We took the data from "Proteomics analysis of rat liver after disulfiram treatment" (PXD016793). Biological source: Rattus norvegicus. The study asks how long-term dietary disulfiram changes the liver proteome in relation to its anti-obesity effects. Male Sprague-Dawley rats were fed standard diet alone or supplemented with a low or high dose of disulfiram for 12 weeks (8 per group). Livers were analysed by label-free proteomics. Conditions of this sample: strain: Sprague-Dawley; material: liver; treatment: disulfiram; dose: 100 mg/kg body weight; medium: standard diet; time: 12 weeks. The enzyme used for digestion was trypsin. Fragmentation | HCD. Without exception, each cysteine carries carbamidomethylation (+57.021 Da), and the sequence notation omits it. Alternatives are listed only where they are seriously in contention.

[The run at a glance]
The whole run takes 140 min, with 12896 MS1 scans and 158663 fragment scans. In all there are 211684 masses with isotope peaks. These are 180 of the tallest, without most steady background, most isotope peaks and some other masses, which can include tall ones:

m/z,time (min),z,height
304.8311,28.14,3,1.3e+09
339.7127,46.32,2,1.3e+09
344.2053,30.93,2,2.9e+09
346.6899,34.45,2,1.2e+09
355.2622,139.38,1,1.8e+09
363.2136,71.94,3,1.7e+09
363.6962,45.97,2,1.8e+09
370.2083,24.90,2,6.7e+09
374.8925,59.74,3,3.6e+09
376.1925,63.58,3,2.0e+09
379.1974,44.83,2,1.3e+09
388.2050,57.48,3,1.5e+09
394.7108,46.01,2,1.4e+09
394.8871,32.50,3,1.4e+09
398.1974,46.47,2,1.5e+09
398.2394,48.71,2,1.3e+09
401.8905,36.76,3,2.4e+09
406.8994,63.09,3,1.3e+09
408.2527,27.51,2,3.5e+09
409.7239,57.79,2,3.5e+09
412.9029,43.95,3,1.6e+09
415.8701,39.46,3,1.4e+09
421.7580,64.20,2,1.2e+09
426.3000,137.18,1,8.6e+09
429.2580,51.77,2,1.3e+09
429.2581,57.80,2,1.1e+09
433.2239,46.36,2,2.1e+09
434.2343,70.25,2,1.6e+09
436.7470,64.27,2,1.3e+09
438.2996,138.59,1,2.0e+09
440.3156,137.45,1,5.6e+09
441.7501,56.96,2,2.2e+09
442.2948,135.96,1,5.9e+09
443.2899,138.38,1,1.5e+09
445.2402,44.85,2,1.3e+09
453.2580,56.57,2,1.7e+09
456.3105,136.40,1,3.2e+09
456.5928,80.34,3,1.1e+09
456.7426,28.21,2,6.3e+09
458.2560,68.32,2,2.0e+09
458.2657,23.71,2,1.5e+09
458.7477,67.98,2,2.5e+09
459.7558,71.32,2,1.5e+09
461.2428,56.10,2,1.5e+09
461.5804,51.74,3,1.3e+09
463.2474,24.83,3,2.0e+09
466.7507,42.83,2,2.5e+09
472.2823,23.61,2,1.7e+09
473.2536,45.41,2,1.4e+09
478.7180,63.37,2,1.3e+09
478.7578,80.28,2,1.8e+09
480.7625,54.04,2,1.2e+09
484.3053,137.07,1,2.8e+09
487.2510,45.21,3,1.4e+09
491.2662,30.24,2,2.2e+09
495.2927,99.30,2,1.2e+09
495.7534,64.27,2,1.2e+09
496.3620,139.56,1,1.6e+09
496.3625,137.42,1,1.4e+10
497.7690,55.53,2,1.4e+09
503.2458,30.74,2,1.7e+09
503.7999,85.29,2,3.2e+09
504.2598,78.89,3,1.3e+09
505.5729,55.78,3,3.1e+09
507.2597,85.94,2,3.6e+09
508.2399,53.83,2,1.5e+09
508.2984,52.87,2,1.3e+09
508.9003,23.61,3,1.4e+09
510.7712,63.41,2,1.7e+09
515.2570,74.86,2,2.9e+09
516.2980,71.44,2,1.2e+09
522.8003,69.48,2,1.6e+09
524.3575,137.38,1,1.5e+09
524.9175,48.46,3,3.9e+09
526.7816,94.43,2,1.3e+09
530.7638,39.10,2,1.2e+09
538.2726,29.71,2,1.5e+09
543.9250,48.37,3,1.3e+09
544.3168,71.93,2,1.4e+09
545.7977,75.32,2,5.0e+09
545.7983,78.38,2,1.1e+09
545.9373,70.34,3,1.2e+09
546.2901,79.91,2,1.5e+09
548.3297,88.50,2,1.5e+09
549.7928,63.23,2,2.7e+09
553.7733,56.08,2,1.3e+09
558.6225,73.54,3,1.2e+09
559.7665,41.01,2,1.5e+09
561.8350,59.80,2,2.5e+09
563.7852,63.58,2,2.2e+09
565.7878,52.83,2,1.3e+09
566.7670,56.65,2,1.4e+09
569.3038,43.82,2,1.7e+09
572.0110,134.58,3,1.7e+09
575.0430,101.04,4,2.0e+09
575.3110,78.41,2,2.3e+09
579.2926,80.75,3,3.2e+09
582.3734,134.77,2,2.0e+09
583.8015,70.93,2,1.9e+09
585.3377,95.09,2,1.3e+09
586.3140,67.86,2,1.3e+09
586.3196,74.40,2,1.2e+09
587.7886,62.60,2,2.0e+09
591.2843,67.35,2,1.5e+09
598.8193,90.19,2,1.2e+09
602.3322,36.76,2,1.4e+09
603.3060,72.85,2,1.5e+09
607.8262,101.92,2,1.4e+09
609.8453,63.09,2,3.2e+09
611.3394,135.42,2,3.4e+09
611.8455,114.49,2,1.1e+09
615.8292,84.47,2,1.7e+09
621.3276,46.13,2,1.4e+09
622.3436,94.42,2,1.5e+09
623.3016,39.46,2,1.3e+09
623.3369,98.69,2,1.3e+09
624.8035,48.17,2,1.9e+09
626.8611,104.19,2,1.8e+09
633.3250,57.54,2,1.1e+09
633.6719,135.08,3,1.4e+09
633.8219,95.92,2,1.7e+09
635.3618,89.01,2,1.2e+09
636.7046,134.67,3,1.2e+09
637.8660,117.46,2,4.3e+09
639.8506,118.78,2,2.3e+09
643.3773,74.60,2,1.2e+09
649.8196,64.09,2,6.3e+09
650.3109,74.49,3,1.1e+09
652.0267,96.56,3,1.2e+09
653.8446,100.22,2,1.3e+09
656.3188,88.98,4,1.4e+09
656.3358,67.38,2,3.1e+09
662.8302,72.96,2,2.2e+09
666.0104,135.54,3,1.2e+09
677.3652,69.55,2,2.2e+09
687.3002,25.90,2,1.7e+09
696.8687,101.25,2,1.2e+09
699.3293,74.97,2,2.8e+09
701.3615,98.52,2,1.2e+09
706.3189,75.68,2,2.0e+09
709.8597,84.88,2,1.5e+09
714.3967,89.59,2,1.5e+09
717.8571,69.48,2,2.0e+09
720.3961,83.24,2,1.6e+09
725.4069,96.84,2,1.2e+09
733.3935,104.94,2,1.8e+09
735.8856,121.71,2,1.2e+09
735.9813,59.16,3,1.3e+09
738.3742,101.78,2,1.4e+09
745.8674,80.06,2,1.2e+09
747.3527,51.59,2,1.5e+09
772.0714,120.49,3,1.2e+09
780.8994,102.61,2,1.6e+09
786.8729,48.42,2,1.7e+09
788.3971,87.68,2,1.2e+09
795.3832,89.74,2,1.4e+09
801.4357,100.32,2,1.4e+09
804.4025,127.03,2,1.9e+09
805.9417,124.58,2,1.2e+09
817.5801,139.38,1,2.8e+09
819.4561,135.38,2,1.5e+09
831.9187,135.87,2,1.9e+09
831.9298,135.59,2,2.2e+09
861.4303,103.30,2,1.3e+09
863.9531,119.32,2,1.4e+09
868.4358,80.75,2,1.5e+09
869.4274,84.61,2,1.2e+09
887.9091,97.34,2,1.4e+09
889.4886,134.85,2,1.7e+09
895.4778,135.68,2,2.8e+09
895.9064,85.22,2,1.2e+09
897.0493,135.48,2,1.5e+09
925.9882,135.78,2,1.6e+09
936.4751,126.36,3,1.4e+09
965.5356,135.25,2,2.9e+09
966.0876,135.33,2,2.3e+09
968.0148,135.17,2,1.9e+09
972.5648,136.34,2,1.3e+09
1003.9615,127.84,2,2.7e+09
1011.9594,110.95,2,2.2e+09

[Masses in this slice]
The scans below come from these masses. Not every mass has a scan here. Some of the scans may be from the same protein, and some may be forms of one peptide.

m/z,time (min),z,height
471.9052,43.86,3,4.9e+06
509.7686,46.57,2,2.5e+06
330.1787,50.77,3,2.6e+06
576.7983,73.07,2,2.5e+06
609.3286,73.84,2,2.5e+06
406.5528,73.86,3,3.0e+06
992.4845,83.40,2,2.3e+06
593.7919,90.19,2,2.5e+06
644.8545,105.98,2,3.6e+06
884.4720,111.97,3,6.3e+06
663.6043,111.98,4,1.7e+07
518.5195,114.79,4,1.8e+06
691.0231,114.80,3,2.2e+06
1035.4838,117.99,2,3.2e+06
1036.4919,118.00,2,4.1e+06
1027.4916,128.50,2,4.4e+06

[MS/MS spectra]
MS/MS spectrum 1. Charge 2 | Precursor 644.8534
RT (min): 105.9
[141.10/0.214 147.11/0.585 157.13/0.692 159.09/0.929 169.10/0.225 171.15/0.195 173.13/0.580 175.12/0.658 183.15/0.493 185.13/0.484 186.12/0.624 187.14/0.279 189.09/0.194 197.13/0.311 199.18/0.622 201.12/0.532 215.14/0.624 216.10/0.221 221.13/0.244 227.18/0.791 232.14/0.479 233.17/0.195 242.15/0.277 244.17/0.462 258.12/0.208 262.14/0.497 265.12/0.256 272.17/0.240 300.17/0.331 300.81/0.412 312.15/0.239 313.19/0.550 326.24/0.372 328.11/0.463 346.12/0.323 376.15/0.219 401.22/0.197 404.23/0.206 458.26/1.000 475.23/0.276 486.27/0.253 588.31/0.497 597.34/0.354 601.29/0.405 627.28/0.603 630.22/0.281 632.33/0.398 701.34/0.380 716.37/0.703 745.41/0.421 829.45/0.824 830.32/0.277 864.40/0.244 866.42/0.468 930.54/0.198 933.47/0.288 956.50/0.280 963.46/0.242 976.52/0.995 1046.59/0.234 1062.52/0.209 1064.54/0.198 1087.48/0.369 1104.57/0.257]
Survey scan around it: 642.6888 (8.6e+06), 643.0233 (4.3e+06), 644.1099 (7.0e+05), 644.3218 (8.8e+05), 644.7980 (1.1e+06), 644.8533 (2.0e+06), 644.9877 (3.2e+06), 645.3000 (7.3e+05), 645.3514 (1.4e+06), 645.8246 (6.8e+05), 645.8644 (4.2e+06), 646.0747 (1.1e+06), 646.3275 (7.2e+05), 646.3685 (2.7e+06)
Peptide: ALQFLQLQDGR
Probability: 0.99
From: Phosphatidylinositol-glycan-specific phospholipase D (Gpld1, Q8R2H5)
Fragment matches: 175.12: y1, 232.14: y2, 475.23: y4, 588.31: y5, 716.37: y6, 829.45: y7, 976.52: y8, 1104.57: y9, 185.13: b2, 313.19: b3, 157.13: a2

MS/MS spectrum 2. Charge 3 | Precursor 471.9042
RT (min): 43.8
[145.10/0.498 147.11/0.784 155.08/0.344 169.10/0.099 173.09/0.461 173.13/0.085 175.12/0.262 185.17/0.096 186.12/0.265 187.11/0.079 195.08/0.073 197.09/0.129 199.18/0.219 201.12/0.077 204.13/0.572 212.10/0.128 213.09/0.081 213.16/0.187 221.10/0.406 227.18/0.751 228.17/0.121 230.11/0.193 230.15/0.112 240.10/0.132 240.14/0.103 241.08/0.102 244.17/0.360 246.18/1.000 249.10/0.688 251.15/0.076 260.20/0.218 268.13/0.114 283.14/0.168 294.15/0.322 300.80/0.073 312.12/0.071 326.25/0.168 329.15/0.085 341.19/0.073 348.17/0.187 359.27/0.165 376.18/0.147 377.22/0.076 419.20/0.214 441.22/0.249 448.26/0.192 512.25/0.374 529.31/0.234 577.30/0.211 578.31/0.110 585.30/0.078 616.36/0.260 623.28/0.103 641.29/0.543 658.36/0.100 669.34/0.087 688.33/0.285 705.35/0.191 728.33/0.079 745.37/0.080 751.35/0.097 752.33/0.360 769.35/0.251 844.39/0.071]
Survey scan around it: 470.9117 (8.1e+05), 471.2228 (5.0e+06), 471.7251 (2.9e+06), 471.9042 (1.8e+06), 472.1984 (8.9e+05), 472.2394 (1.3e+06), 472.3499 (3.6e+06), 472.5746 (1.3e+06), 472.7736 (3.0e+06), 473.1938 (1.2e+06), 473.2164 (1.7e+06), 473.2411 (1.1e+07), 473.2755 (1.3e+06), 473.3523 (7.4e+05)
Peptide: (-17.03)-QHVALHQEFHGK
Probability: 0.99
From: Protein FMC1 homolog (Fmc1, Q4G012)
Fragment matches: 147.11: y1, 204.13: y2, 341.19: y3, 745.37: y6, 249.10: b2, 348.17: b3, 419.20: b4, 186.12: y2-H2O, 187.11: y2-NH3, 221.10: a2

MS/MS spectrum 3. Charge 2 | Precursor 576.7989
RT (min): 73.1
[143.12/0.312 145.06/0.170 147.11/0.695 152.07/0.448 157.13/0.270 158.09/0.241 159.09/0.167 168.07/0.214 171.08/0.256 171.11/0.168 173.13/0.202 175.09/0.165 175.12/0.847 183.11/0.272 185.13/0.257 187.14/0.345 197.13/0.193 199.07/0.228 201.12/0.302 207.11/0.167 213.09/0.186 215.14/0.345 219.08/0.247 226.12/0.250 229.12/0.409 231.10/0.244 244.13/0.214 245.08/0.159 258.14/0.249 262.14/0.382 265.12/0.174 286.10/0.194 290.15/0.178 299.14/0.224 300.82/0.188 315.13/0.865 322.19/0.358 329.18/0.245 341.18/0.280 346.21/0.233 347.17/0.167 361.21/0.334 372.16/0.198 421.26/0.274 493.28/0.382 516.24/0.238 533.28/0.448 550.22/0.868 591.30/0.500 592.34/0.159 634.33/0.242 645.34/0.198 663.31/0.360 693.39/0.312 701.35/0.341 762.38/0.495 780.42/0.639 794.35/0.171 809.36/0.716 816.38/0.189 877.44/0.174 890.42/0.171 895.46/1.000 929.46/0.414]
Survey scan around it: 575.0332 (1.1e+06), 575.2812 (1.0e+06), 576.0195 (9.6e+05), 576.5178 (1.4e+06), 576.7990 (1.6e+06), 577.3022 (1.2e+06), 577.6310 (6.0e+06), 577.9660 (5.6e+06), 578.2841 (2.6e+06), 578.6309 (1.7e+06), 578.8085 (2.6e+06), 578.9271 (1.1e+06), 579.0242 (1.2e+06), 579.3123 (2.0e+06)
Peptide: SGIDSTVFQAK
Probability: 0.99
From: Nuclear pore complex protein Nup153 (Nup153, P49791)
Fragment matches: 147.11: y1, 346.21: y3, 493.28: y4, 592.34: y5, 693.39: y6, 780.42: y7, 895.46: y8, 533.28: y10++, 145.06: b2, 258.14: b3, 201.12: y2-NH3, 329.18: y3-NH3, 877.44: y8-H2O

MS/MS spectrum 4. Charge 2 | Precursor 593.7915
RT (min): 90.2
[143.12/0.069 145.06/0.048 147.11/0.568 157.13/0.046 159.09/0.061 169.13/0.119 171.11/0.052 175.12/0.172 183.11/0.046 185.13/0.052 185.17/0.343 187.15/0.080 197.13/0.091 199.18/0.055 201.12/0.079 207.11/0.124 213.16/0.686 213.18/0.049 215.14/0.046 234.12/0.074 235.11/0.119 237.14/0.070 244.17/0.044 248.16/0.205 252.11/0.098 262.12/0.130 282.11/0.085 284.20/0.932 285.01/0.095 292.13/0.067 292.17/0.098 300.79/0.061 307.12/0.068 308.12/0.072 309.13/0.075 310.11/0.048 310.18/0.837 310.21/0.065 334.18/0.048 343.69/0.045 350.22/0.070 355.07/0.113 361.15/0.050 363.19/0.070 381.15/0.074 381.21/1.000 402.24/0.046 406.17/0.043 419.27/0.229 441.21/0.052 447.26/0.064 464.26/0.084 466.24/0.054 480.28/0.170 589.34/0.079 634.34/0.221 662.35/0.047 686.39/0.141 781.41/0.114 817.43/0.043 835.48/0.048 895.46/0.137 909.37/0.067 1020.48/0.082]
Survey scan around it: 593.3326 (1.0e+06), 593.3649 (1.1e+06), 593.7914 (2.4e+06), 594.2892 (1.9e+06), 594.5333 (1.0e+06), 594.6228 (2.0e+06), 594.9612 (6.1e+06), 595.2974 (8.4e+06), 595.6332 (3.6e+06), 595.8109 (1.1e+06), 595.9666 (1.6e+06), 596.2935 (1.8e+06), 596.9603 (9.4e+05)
Peptide: SGFNFGTIDTK
Probability: 0.99
From: Nuclear pore complex protein Nup153 (Nup153, P49791)
Fragment matches: 147.11: y1, 248.16: y2, 363.19: y3, 634.34: y6, 781.41: y7, 895.46: y8, 145.06: b2, 292.13: b3, 406.17: b4

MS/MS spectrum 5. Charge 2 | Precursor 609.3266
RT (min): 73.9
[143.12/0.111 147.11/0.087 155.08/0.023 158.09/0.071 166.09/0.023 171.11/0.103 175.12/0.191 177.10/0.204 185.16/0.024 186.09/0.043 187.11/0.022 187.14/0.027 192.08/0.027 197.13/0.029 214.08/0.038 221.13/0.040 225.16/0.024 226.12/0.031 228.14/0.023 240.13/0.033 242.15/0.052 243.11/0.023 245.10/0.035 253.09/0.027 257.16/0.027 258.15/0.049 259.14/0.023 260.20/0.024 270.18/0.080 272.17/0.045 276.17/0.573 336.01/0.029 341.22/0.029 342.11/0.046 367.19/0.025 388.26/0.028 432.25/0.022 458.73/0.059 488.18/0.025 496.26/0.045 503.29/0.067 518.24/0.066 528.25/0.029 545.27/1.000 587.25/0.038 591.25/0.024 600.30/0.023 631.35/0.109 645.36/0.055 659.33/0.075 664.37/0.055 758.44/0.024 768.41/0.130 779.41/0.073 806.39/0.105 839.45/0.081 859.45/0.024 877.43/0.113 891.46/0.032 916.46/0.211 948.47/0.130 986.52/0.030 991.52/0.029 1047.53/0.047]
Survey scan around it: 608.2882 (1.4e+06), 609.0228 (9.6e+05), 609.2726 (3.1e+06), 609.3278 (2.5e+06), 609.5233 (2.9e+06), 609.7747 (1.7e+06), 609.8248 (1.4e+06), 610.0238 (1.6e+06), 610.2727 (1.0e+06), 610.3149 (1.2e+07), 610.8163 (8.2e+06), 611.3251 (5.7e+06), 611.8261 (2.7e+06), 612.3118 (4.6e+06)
Peptide: GIVAAFYSHPR
Probability: 0.99
From: Phosphatidylinositol-glycan-specific phospholipase D (Gpld1, Q8R2H5)
Fragment matches: 175.12: y1, 272.17: y2, 496.26: y4, 659.33: y5, 806.39: y6, 877.43: y7, 948.47: y8, 1047.53: y9, 171.11: b2, 270.18: b3, 341.22: b4, 158.09: y1-NH3, 143.12: a2, 242.15: int(VAA)

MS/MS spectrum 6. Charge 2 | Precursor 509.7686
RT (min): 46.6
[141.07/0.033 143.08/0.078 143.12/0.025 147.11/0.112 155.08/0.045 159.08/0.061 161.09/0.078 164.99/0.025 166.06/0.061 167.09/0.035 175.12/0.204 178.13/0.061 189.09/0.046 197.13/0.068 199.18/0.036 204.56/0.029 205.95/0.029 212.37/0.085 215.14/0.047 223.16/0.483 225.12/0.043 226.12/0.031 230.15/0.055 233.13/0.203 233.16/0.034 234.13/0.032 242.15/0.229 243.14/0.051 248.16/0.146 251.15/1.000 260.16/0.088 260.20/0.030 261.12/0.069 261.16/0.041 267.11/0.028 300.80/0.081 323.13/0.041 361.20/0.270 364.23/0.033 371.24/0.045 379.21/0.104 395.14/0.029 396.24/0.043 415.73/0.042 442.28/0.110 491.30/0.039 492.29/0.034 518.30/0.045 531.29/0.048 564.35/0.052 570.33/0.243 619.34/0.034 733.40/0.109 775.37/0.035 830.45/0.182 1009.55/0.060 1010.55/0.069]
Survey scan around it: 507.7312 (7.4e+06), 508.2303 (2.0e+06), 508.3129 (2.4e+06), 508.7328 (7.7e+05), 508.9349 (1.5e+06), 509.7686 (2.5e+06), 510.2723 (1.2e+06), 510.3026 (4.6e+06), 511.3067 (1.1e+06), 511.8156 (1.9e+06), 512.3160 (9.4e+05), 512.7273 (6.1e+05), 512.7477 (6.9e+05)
Peptide: STPYQAPVR
Probability: 0.99
From: Nuclear pore complex protein Nup153 (Nup153, P49791)
Fragment matches: 175.12: y1, 371.24: y3, 442.28: y4, 570.33: y5, 733.40: y6, 830.45: y7, 415.73: y7++, 189.09: b2, 161.09: a2

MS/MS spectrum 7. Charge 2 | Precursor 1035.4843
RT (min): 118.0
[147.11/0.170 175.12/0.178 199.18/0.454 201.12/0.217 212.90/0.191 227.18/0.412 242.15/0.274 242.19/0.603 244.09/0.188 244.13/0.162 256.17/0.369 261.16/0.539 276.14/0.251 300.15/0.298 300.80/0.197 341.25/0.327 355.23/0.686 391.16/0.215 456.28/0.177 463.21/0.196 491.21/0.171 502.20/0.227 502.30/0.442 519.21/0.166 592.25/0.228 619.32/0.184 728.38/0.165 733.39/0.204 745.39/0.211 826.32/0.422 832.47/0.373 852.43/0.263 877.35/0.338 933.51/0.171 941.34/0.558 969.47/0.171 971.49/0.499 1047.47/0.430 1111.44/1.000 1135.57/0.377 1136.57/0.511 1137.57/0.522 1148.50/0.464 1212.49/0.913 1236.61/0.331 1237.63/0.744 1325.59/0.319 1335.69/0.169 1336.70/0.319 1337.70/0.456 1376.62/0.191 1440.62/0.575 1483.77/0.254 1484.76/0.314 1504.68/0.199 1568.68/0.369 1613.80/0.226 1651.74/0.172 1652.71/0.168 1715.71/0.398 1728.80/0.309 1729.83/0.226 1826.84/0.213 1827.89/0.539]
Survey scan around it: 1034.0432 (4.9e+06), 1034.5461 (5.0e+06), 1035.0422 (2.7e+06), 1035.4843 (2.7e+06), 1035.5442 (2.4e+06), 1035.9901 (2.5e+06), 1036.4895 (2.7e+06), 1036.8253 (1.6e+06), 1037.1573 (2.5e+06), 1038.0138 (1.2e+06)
Peptide: LLQFQDLTGIDSM(+15.99)EQCR
Probability: 0.99
From: Fas associated factor family member 2 (Faf2, A0A0G2JTA0)
Fragment matches: 175.12: y1, 463.21: y3, 592.25: y4, 826.32: y6, 941.34: y7, 1111.44: y9, 1212.49: y10, 1325.59: y11, 1440.62: y12, 1568.68: y13, 1715.71: y14, 227.18: b2, 355.23: b3, 502.30: b4, 745.39: b6, 877.35: y7-CH4SO, 519.21: y8-NH3++, 1148.50: y10-CH4SO, 1376.62: y12-CH4SO, 1651.74: y14-CH4SO, 199.18: a2, 391.16: int(FQD)
Apparently also in the isolation window: IKVDEFVTGNLSFDQINK, charge 2, m/z 1034.04; its peaks: 147.11: y1, 242.19: b2, 261.16: y2, 341.25: b3, 456.28: b4, 1135.57: y10, 1236.61: y11, 1335.69: y12

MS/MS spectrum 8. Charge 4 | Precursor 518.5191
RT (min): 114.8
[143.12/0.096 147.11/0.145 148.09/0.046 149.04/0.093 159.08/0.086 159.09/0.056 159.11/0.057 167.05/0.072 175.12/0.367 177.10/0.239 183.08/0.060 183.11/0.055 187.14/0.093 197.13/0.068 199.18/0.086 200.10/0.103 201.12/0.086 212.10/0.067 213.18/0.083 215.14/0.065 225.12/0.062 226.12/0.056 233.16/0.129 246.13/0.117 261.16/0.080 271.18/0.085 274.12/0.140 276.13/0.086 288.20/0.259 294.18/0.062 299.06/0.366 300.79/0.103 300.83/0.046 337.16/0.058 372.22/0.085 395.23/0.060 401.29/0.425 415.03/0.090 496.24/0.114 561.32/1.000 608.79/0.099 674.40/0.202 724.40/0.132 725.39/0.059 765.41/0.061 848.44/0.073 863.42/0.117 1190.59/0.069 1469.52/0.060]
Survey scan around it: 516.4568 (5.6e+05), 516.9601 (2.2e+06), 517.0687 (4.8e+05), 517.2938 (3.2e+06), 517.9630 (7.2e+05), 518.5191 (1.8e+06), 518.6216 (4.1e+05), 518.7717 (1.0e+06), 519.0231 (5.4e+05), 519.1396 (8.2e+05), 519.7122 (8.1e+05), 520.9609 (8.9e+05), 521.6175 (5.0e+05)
Peptide: AQHELHFQAATYLCLLR
Probability: 0.99
From: Protein FMC1 homolog (Fmc1, Q4G012)
Fragment matches: 175.12: y1, 288.20: y2, 401.29: y3, 561.32: y4, 674.40: y5, 200.10: b2, 337.16: b3, 863.42: b7, 496.24: b8++, 271.18: y2-NH3, 183.08: b2-NH3, 608.79: b11-H2O++, 246.13: int(LC-CO), 274.12: int(LC), 276.13: int(FQ)

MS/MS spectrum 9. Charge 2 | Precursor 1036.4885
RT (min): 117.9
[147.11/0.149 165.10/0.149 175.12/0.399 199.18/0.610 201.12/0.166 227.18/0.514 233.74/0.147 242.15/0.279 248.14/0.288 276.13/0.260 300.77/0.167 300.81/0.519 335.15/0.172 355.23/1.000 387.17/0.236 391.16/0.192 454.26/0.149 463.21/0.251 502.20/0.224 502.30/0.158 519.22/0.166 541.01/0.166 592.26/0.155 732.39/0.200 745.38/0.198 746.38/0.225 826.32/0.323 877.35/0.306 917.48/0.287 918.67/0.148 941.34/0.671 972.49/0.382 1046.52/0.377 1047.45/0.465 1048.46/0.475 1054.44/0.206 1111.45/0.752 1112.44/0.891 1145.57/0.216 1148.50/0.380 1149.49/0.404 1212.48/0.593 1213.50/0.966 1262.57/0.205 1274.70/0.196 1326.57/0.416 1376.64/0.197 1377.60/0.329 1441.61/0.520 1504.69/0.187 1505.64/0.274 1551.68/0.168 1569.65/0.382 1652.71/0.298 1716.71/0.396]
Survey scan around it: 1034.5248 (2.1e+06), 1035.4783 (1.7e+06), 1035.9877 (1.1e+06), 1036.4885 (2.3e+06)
Peptide: LLQFQDLTGIDSM(+15.99)EQCR selected as M+2
Probability: 0.65
Lower-ranked matches: LLQFQ(+0.98)DLTGIDSM(+15.99)EQCR selected as M+1 0.30
From: Fas associated factor family member 2 (Faf2, A0A0G2JTA0)
Fragment matches for the leading candidate: 175.12: y1, 335.15: y2, 463.21: y3, 592.26: y4, 826.32: y6, 941.34: y7, 1054.44: y8, 1111.45: y9, 1212.48: y10, 227.18: b2, 355.23: b3, 502.30: b4, 745.38: b6, 877.35: y7-CH4SO, 1047.45: y9-CH4SO, 1148.50: y10-CH4SO, 199.18: a2, 391.16: int(FQD), 519.22: int(QFQD), 746.38: b6 13C, 1048.46: y9-CH4SO 13C, 1112.44: y9 13C, 1149.49: y10-CH4SO 13C

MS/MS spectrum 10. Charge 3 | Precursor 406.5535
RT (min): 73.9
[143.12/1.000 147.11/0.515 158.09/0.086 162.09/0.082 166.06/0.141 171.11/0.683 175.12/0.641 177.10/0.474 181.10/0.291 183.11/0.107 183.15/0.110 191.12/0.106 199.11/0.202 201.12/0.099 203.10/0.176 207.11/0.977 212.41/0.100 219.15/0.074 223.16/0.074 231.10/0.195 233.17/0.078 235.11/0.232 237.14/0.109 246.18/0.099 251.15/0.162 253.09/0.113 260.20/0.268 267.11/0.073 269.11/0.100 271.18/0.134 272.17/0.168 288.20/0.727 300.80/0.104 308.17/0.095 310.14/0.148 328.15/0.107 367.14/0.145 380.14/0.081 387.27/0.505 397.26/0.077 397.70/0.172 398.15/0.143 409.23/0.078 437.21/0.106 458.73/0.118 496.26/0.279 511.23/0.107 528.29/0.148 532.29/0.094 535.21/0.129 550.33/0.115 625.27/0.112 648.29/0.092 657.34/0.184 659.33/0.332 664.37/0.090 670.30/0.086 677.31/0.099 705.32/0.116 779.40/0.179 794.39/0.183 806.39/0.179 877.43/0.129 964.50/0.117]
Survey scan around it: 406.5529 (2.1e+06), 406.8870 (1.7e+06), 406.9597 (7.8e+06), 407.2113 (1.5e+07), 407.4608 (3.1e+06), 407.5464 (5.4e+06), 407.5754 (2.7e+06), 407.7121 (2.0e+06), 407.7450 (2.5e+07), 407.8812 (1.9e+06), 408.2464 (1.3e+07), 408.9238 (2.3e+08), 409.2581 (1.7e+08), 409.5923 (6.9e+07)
Same neutral mass as scan 5, in a different charge state and at about the same time. Shared peaks include that scan's b2, y1, y2, y4, y5, y6 and y7.
Peptide: GIVAAFYSHPR
Probability: 0.99
From: Phosphatidylinositol-glycan-specific phospholipase D (Gpld1, Q8R2H5)
Fragment matches: 175.12: y1, 272.17: y2, 409.23: y3, 496.26: y4, 659.33: y5, 806.39: y6, 877.43: y7, 171.11: b2, 158.09: y1-NH3, 143.12: a2

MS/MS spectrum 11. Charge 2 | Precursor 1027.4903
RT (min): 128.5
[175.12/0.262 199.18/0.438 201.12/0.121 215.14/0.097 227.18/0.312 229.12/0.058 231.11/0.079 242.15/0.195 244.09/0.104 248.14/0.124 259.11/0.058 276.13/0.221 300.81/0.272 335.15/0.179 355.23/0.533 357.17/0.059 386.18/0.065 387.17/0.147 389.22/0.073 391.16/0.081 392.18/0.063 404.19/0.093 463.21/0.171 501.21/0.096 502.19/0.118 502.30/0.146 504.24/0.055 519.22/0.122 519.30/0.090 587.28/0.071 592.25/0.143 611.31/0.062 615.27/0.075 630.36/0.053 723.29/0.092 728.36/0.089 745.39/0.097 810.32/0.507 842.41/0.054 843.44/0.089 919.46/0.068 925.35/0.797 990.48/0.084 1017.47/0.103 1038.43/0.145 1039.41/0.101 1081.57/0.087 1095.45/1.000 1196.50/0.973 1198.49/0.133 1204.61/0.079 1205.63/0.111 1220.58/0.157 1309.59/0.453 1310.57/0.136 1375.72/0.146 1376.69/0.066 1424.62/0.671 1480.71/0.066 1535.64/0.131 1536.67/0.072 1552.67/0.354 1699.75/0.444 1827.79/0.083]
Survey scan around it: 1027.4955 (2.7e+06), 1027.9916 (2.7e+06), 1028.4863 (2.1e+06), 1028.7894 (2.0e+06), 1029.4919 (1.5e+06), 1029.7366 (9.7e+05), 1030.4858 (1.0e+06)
Relative to scan 7, this peptide measures about 15.99 Da lighter. Shared peaks include scan 7's b2, b3, b4, b6, y1, y3 and y4. Shifted by that mass: that scan's y6 to 810.32, y7 to 925.35, y9 to 1095.45, y10 to 1196.50, y11 to 1309.59.
Peptide: LLQFQDLTGIDSMEQCR
Probability: 0.99
From: Fas associated factor family member 2 (Faf2, A0A0G2JTA0)
Fragment matches: 175.12: y1, 335.15: y2, 463.21: y3, 592.25: y4, 723.29: y5, 810.32: y6, 925.35: y7, 1038.43: y8, 1095.45: y9, 1196.50: y10, 1309.59: y11, 1424.62: y12, 1552.67: y13, 1699.75: y14, 1827.79: y15, 227.18: b2, 355.23: b3, 502.30: b4, 630.36: b5, 745.39: b6, 1535.64: y13-NH3, 728.36: b6-NH3, 199.18: a2, 201.12: int(DL-CO), 215.14: int(LT), 229.12: int(DL), 242.15: int(LQ), 244.09: int(QD), 248.14: int(QF-CO), 276.13: int(QF), 389.22: int(LQF), 391.16: int(FQD), 404.19: int(QFQ), 504.24: int(FQDL), 519.22: int(QFQD)

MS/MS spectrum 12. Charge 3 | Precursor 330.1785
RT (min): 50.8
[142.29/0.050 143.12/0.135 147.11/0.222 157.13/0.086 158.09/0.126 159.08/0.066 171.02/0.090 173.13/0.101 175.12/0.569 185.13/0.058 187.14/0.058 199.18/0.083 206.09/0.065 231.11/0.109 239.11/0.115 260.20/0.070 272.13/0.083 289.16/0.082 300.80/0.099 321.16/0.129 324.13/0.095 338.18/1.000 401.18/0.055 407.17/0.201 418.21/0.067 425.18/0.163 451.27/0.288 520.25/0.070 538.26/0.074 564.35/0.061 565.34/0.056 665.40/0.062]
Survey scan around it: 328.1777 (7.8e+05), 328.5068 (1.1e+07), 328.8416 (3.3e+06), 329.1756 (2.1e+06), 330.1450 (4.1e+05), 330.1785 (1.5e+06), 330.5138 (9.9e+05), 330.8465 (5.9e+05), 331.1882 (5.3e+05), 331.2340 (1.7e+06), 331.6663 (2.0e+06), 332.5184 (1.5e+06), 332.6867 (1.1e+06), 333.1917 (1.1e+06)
Peptide: DAHTLIYR
Probability: 0.99
From: Mitochondrial ribosomal protein L39 (Mrpl39, A0A8I6A9P7)
Fragment matches: 175.12: y1, 338.18: y2, 451.27: y3, 564.35: y4, 665.40: y5, 324.13: b3, 425.18: b4, 538.26: b5, 158.09: y1-NH3, 321.16: y2-NH3, 407.17: b4-H2O, 520.25: b5-H2O, 159.08: a2, 239.11: int(HT)

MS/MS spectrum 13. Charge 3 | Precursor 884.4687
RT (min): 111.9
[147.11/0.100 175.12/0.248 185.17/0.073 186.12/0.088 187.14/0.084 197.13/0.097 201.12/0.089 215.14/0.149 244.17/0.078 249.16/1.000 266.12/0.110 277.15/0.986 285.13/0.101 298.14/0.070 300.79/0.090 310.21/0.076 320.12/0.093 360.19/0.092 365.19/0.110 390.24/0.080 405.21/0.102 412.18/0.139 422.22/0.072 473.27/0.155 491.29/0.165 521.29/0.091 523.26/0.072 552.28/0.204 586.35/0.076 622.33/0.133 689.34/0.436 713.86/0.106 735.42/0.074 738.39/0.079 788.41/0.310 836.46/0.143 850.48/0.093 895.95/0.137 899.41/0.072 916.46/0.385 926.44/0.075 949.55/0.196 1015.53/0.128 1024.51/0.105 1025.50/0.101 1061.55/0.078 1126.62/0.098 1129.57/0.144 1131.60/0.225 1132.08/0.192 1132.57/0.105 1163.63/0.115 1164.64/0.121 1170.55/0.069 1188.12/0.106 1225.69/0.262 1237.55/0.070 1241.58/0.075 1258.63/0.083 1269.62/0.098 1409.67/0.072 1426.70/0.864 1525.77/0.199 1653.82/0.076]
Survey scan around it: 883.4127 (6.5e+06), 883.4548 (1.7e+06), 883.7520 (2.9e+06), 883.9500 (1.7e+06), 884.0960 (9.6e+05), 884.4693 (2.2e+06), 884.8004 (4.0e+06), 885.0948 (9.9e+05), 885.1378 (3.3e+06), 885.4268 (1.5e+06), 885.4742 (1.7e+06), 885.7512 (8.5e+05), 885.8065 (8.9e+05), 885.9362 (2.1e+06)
Peptide: IYITLTGVHQVPAENVQVHFTER
Probability: 0.99
From: Calcyclin-binding protein (Cacybp, Q6AYK6)
Fragment matches: 175.12: y1, 405.21: y3, 552.28: y4, 689.34: y5, 788.41: y6, 916.46: y7, 1015.53: y8, 1129.57: y9, 1258.63: y10, 1426.70: y12, 713.86: y12++, 1525.77: y13, 1653.82: y14, 895.95: y15++, 1024.51: y18++, 1131.60: y20++, 1188.12: y21++, 277.15: b2, 390.24: b3, 491.29: b4, 1126.62: b10, 1225.69: b11, 1241.58: y10-NH3, 1409.67: y12-NH3, 473.27: b4-H2O, 586.35: b5-H2O, 249.16: a2, 187.14: int(IT-CO), 197.13: int(VP), 215.14: int(IT), 266.12: int(HQ), 285.13: int(HF), 298.14: int(PAE), 365.19: int(VHQ), 412.18: int(PAEN), 422.22: int(GVHQ)

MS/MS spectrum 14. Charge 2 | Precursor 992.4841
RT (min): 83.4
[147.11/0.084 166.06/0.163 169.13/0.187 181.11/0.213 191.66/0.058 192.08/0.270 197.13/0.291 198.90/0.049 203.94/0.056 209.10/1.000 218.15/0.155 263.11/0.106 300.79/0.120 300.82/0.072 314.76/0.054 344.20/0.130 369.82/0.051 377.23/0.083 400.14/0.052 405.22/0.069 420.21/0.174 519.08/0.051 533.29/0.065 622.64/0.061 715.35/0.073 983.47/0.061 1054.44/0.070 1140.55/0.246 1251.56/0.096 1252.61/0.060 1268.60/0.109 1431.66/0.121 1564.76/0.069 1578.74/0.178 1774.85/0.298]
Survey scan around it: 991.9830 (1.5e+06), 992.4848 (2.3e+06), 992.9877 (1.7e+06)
Peptide: AHPVFYQGTYSQALSDAK selected as M+1
Probability: 0.99
From: Fas associated factor family member 2 (Faf2, A0A0G2JTA0)
Fragment matches: 147.11: y1, 218.15: y2, 420.21: y4, 533.29: y5, 1140.55: y11, 1268.60: y12, 1431.66: y13, 1578.74: y14, 1774.85: y16, 209.10: b2, 405.22: b4, 715.35: b6, 1251.56: b11, 181.11: a2, 983.47: p-NH3++, 169.13: int(PV-CO), 197.13: int(PV), 344.20: int(PVF)

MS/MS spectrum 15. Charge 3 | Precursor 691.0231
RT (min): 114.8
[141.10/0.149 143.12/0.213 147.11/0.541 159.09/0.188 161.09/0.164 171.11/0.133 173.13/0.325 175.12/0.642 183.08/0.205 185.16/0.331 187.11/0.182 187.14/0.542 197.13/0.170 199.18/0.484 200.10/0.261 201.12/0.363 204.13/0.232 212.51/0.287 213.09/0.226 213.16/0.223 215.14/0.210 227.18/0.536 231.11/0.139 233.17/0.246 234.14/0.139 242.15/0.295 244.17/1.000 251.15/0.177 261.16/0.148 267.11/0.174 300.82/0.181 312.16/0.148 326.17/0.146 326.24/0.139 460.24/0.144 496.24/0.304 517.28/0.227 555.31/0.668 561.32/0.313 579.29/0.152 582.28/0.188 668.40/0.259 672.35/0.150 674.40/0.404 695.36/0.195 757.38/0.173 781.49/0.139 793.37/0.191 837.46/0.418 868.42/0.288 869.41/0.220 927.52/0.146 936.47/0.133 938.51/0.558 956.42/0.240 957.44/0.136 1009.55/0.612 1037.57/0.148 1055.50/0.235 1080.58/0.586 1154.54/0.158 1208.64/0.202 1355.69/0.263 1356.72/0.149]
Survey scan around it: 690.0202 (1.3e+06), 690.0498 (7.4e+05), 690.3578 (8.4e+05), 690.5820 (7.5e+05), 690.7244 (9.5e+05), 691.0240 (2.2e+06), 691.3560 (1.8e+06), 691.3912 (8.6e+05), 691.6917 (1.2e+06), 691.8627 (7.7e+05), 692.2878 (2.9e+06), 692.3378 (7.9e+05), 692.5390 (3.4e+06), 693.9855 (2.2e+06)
The same neutral mass as scan 8, in a different charge state and at about the same time. Recurring here: scan 8's b2, b8++, y1, y4 and y5.
Peptide: AQHELHFQAATYLCLLR
Probability: 0.99
From: Protein FMC1 homolog (Fmc1, Q4G012)
Fragment matches: 175.12: y1, 561.32: y4, 674.40: y5, 837.46: y6, 938.51: y7, 1009.55: y8, 1080.58: y9, 1208.64: y10, 936.47: y15++, 200.10: b2, 579.29: b5, 496.24: b8++, 183.08: b2-NH3

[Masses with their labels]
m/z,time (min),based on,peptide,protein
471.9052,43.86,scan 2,(-17.03)-QHVALHQEFHGK,Fmc1
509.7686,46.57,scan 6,STPYQAPVR,Nup153
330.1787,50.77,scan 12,DAHTLIYR,Mrpl39
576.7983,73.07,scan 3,SGIDSTVFQAK,Nup153
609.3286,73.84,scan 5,GIVAAFYSHPR,Gpld1
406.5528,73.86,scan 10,GIVAAFYSHPR,Gpld1
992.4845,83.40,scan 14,AHPVFYQGTYSQALSDAK selected as M+1,Faf2
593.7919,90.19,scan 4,SGFNFGTIDTK,Nup153
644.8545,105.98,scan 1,ALQFLQLQDGR,Gpld1
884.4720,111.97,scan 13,IYITLTGVHQVPAENVQVHFTER,Cacybp
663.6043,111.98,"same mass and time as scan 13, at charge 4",IYITLTGVHQVPAENVQVHFTER,Cacybp
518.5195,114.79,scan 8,AQHELHFQAATYLCLLR,Fmc1
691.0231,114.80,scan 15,AQHELHFQAATYLCLLR,Fmc1
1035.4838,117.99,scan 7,LLQFQDLTGIDSM(+15.99)EQCR,Faf2
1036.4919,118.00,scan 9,LLQFQDLTGIDSM(+15.99)EQCR selected as M+2 (uncertain),Faf2
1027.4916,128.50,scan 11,LLQFQDLTGIDSMEQCR,Faf2

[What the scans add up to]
- Scans 1, 5 and 10: 2 peptides of Phosphatidylinositol-glycan-specific phospholipase D (Gpld1, Q8R2H5). These scans cover residues 36-46 and 546-556 of its 843 residues.
- Scans 2, 8 and 15: 2 peptides of Protein FMC1 homolog (Fmc1, Q4G012). These scans cover residues 55-71 and 75-86 of its 113 residues.
- Scans 3, 4 and 6: 3 peptides of Nuclear pore complex protein Nup153 (Nup153, P49791). These scans cover residues 281-289, 344-354 and 1039-1049 of its 1468 residues.
- Scans 7, 9, 11 and 14: 2 peptides of Fas associated factor family member 2 (Faf2, A0A0G2JTA0). These scans cover residues 17-33 and 150-167 of its 445 residues.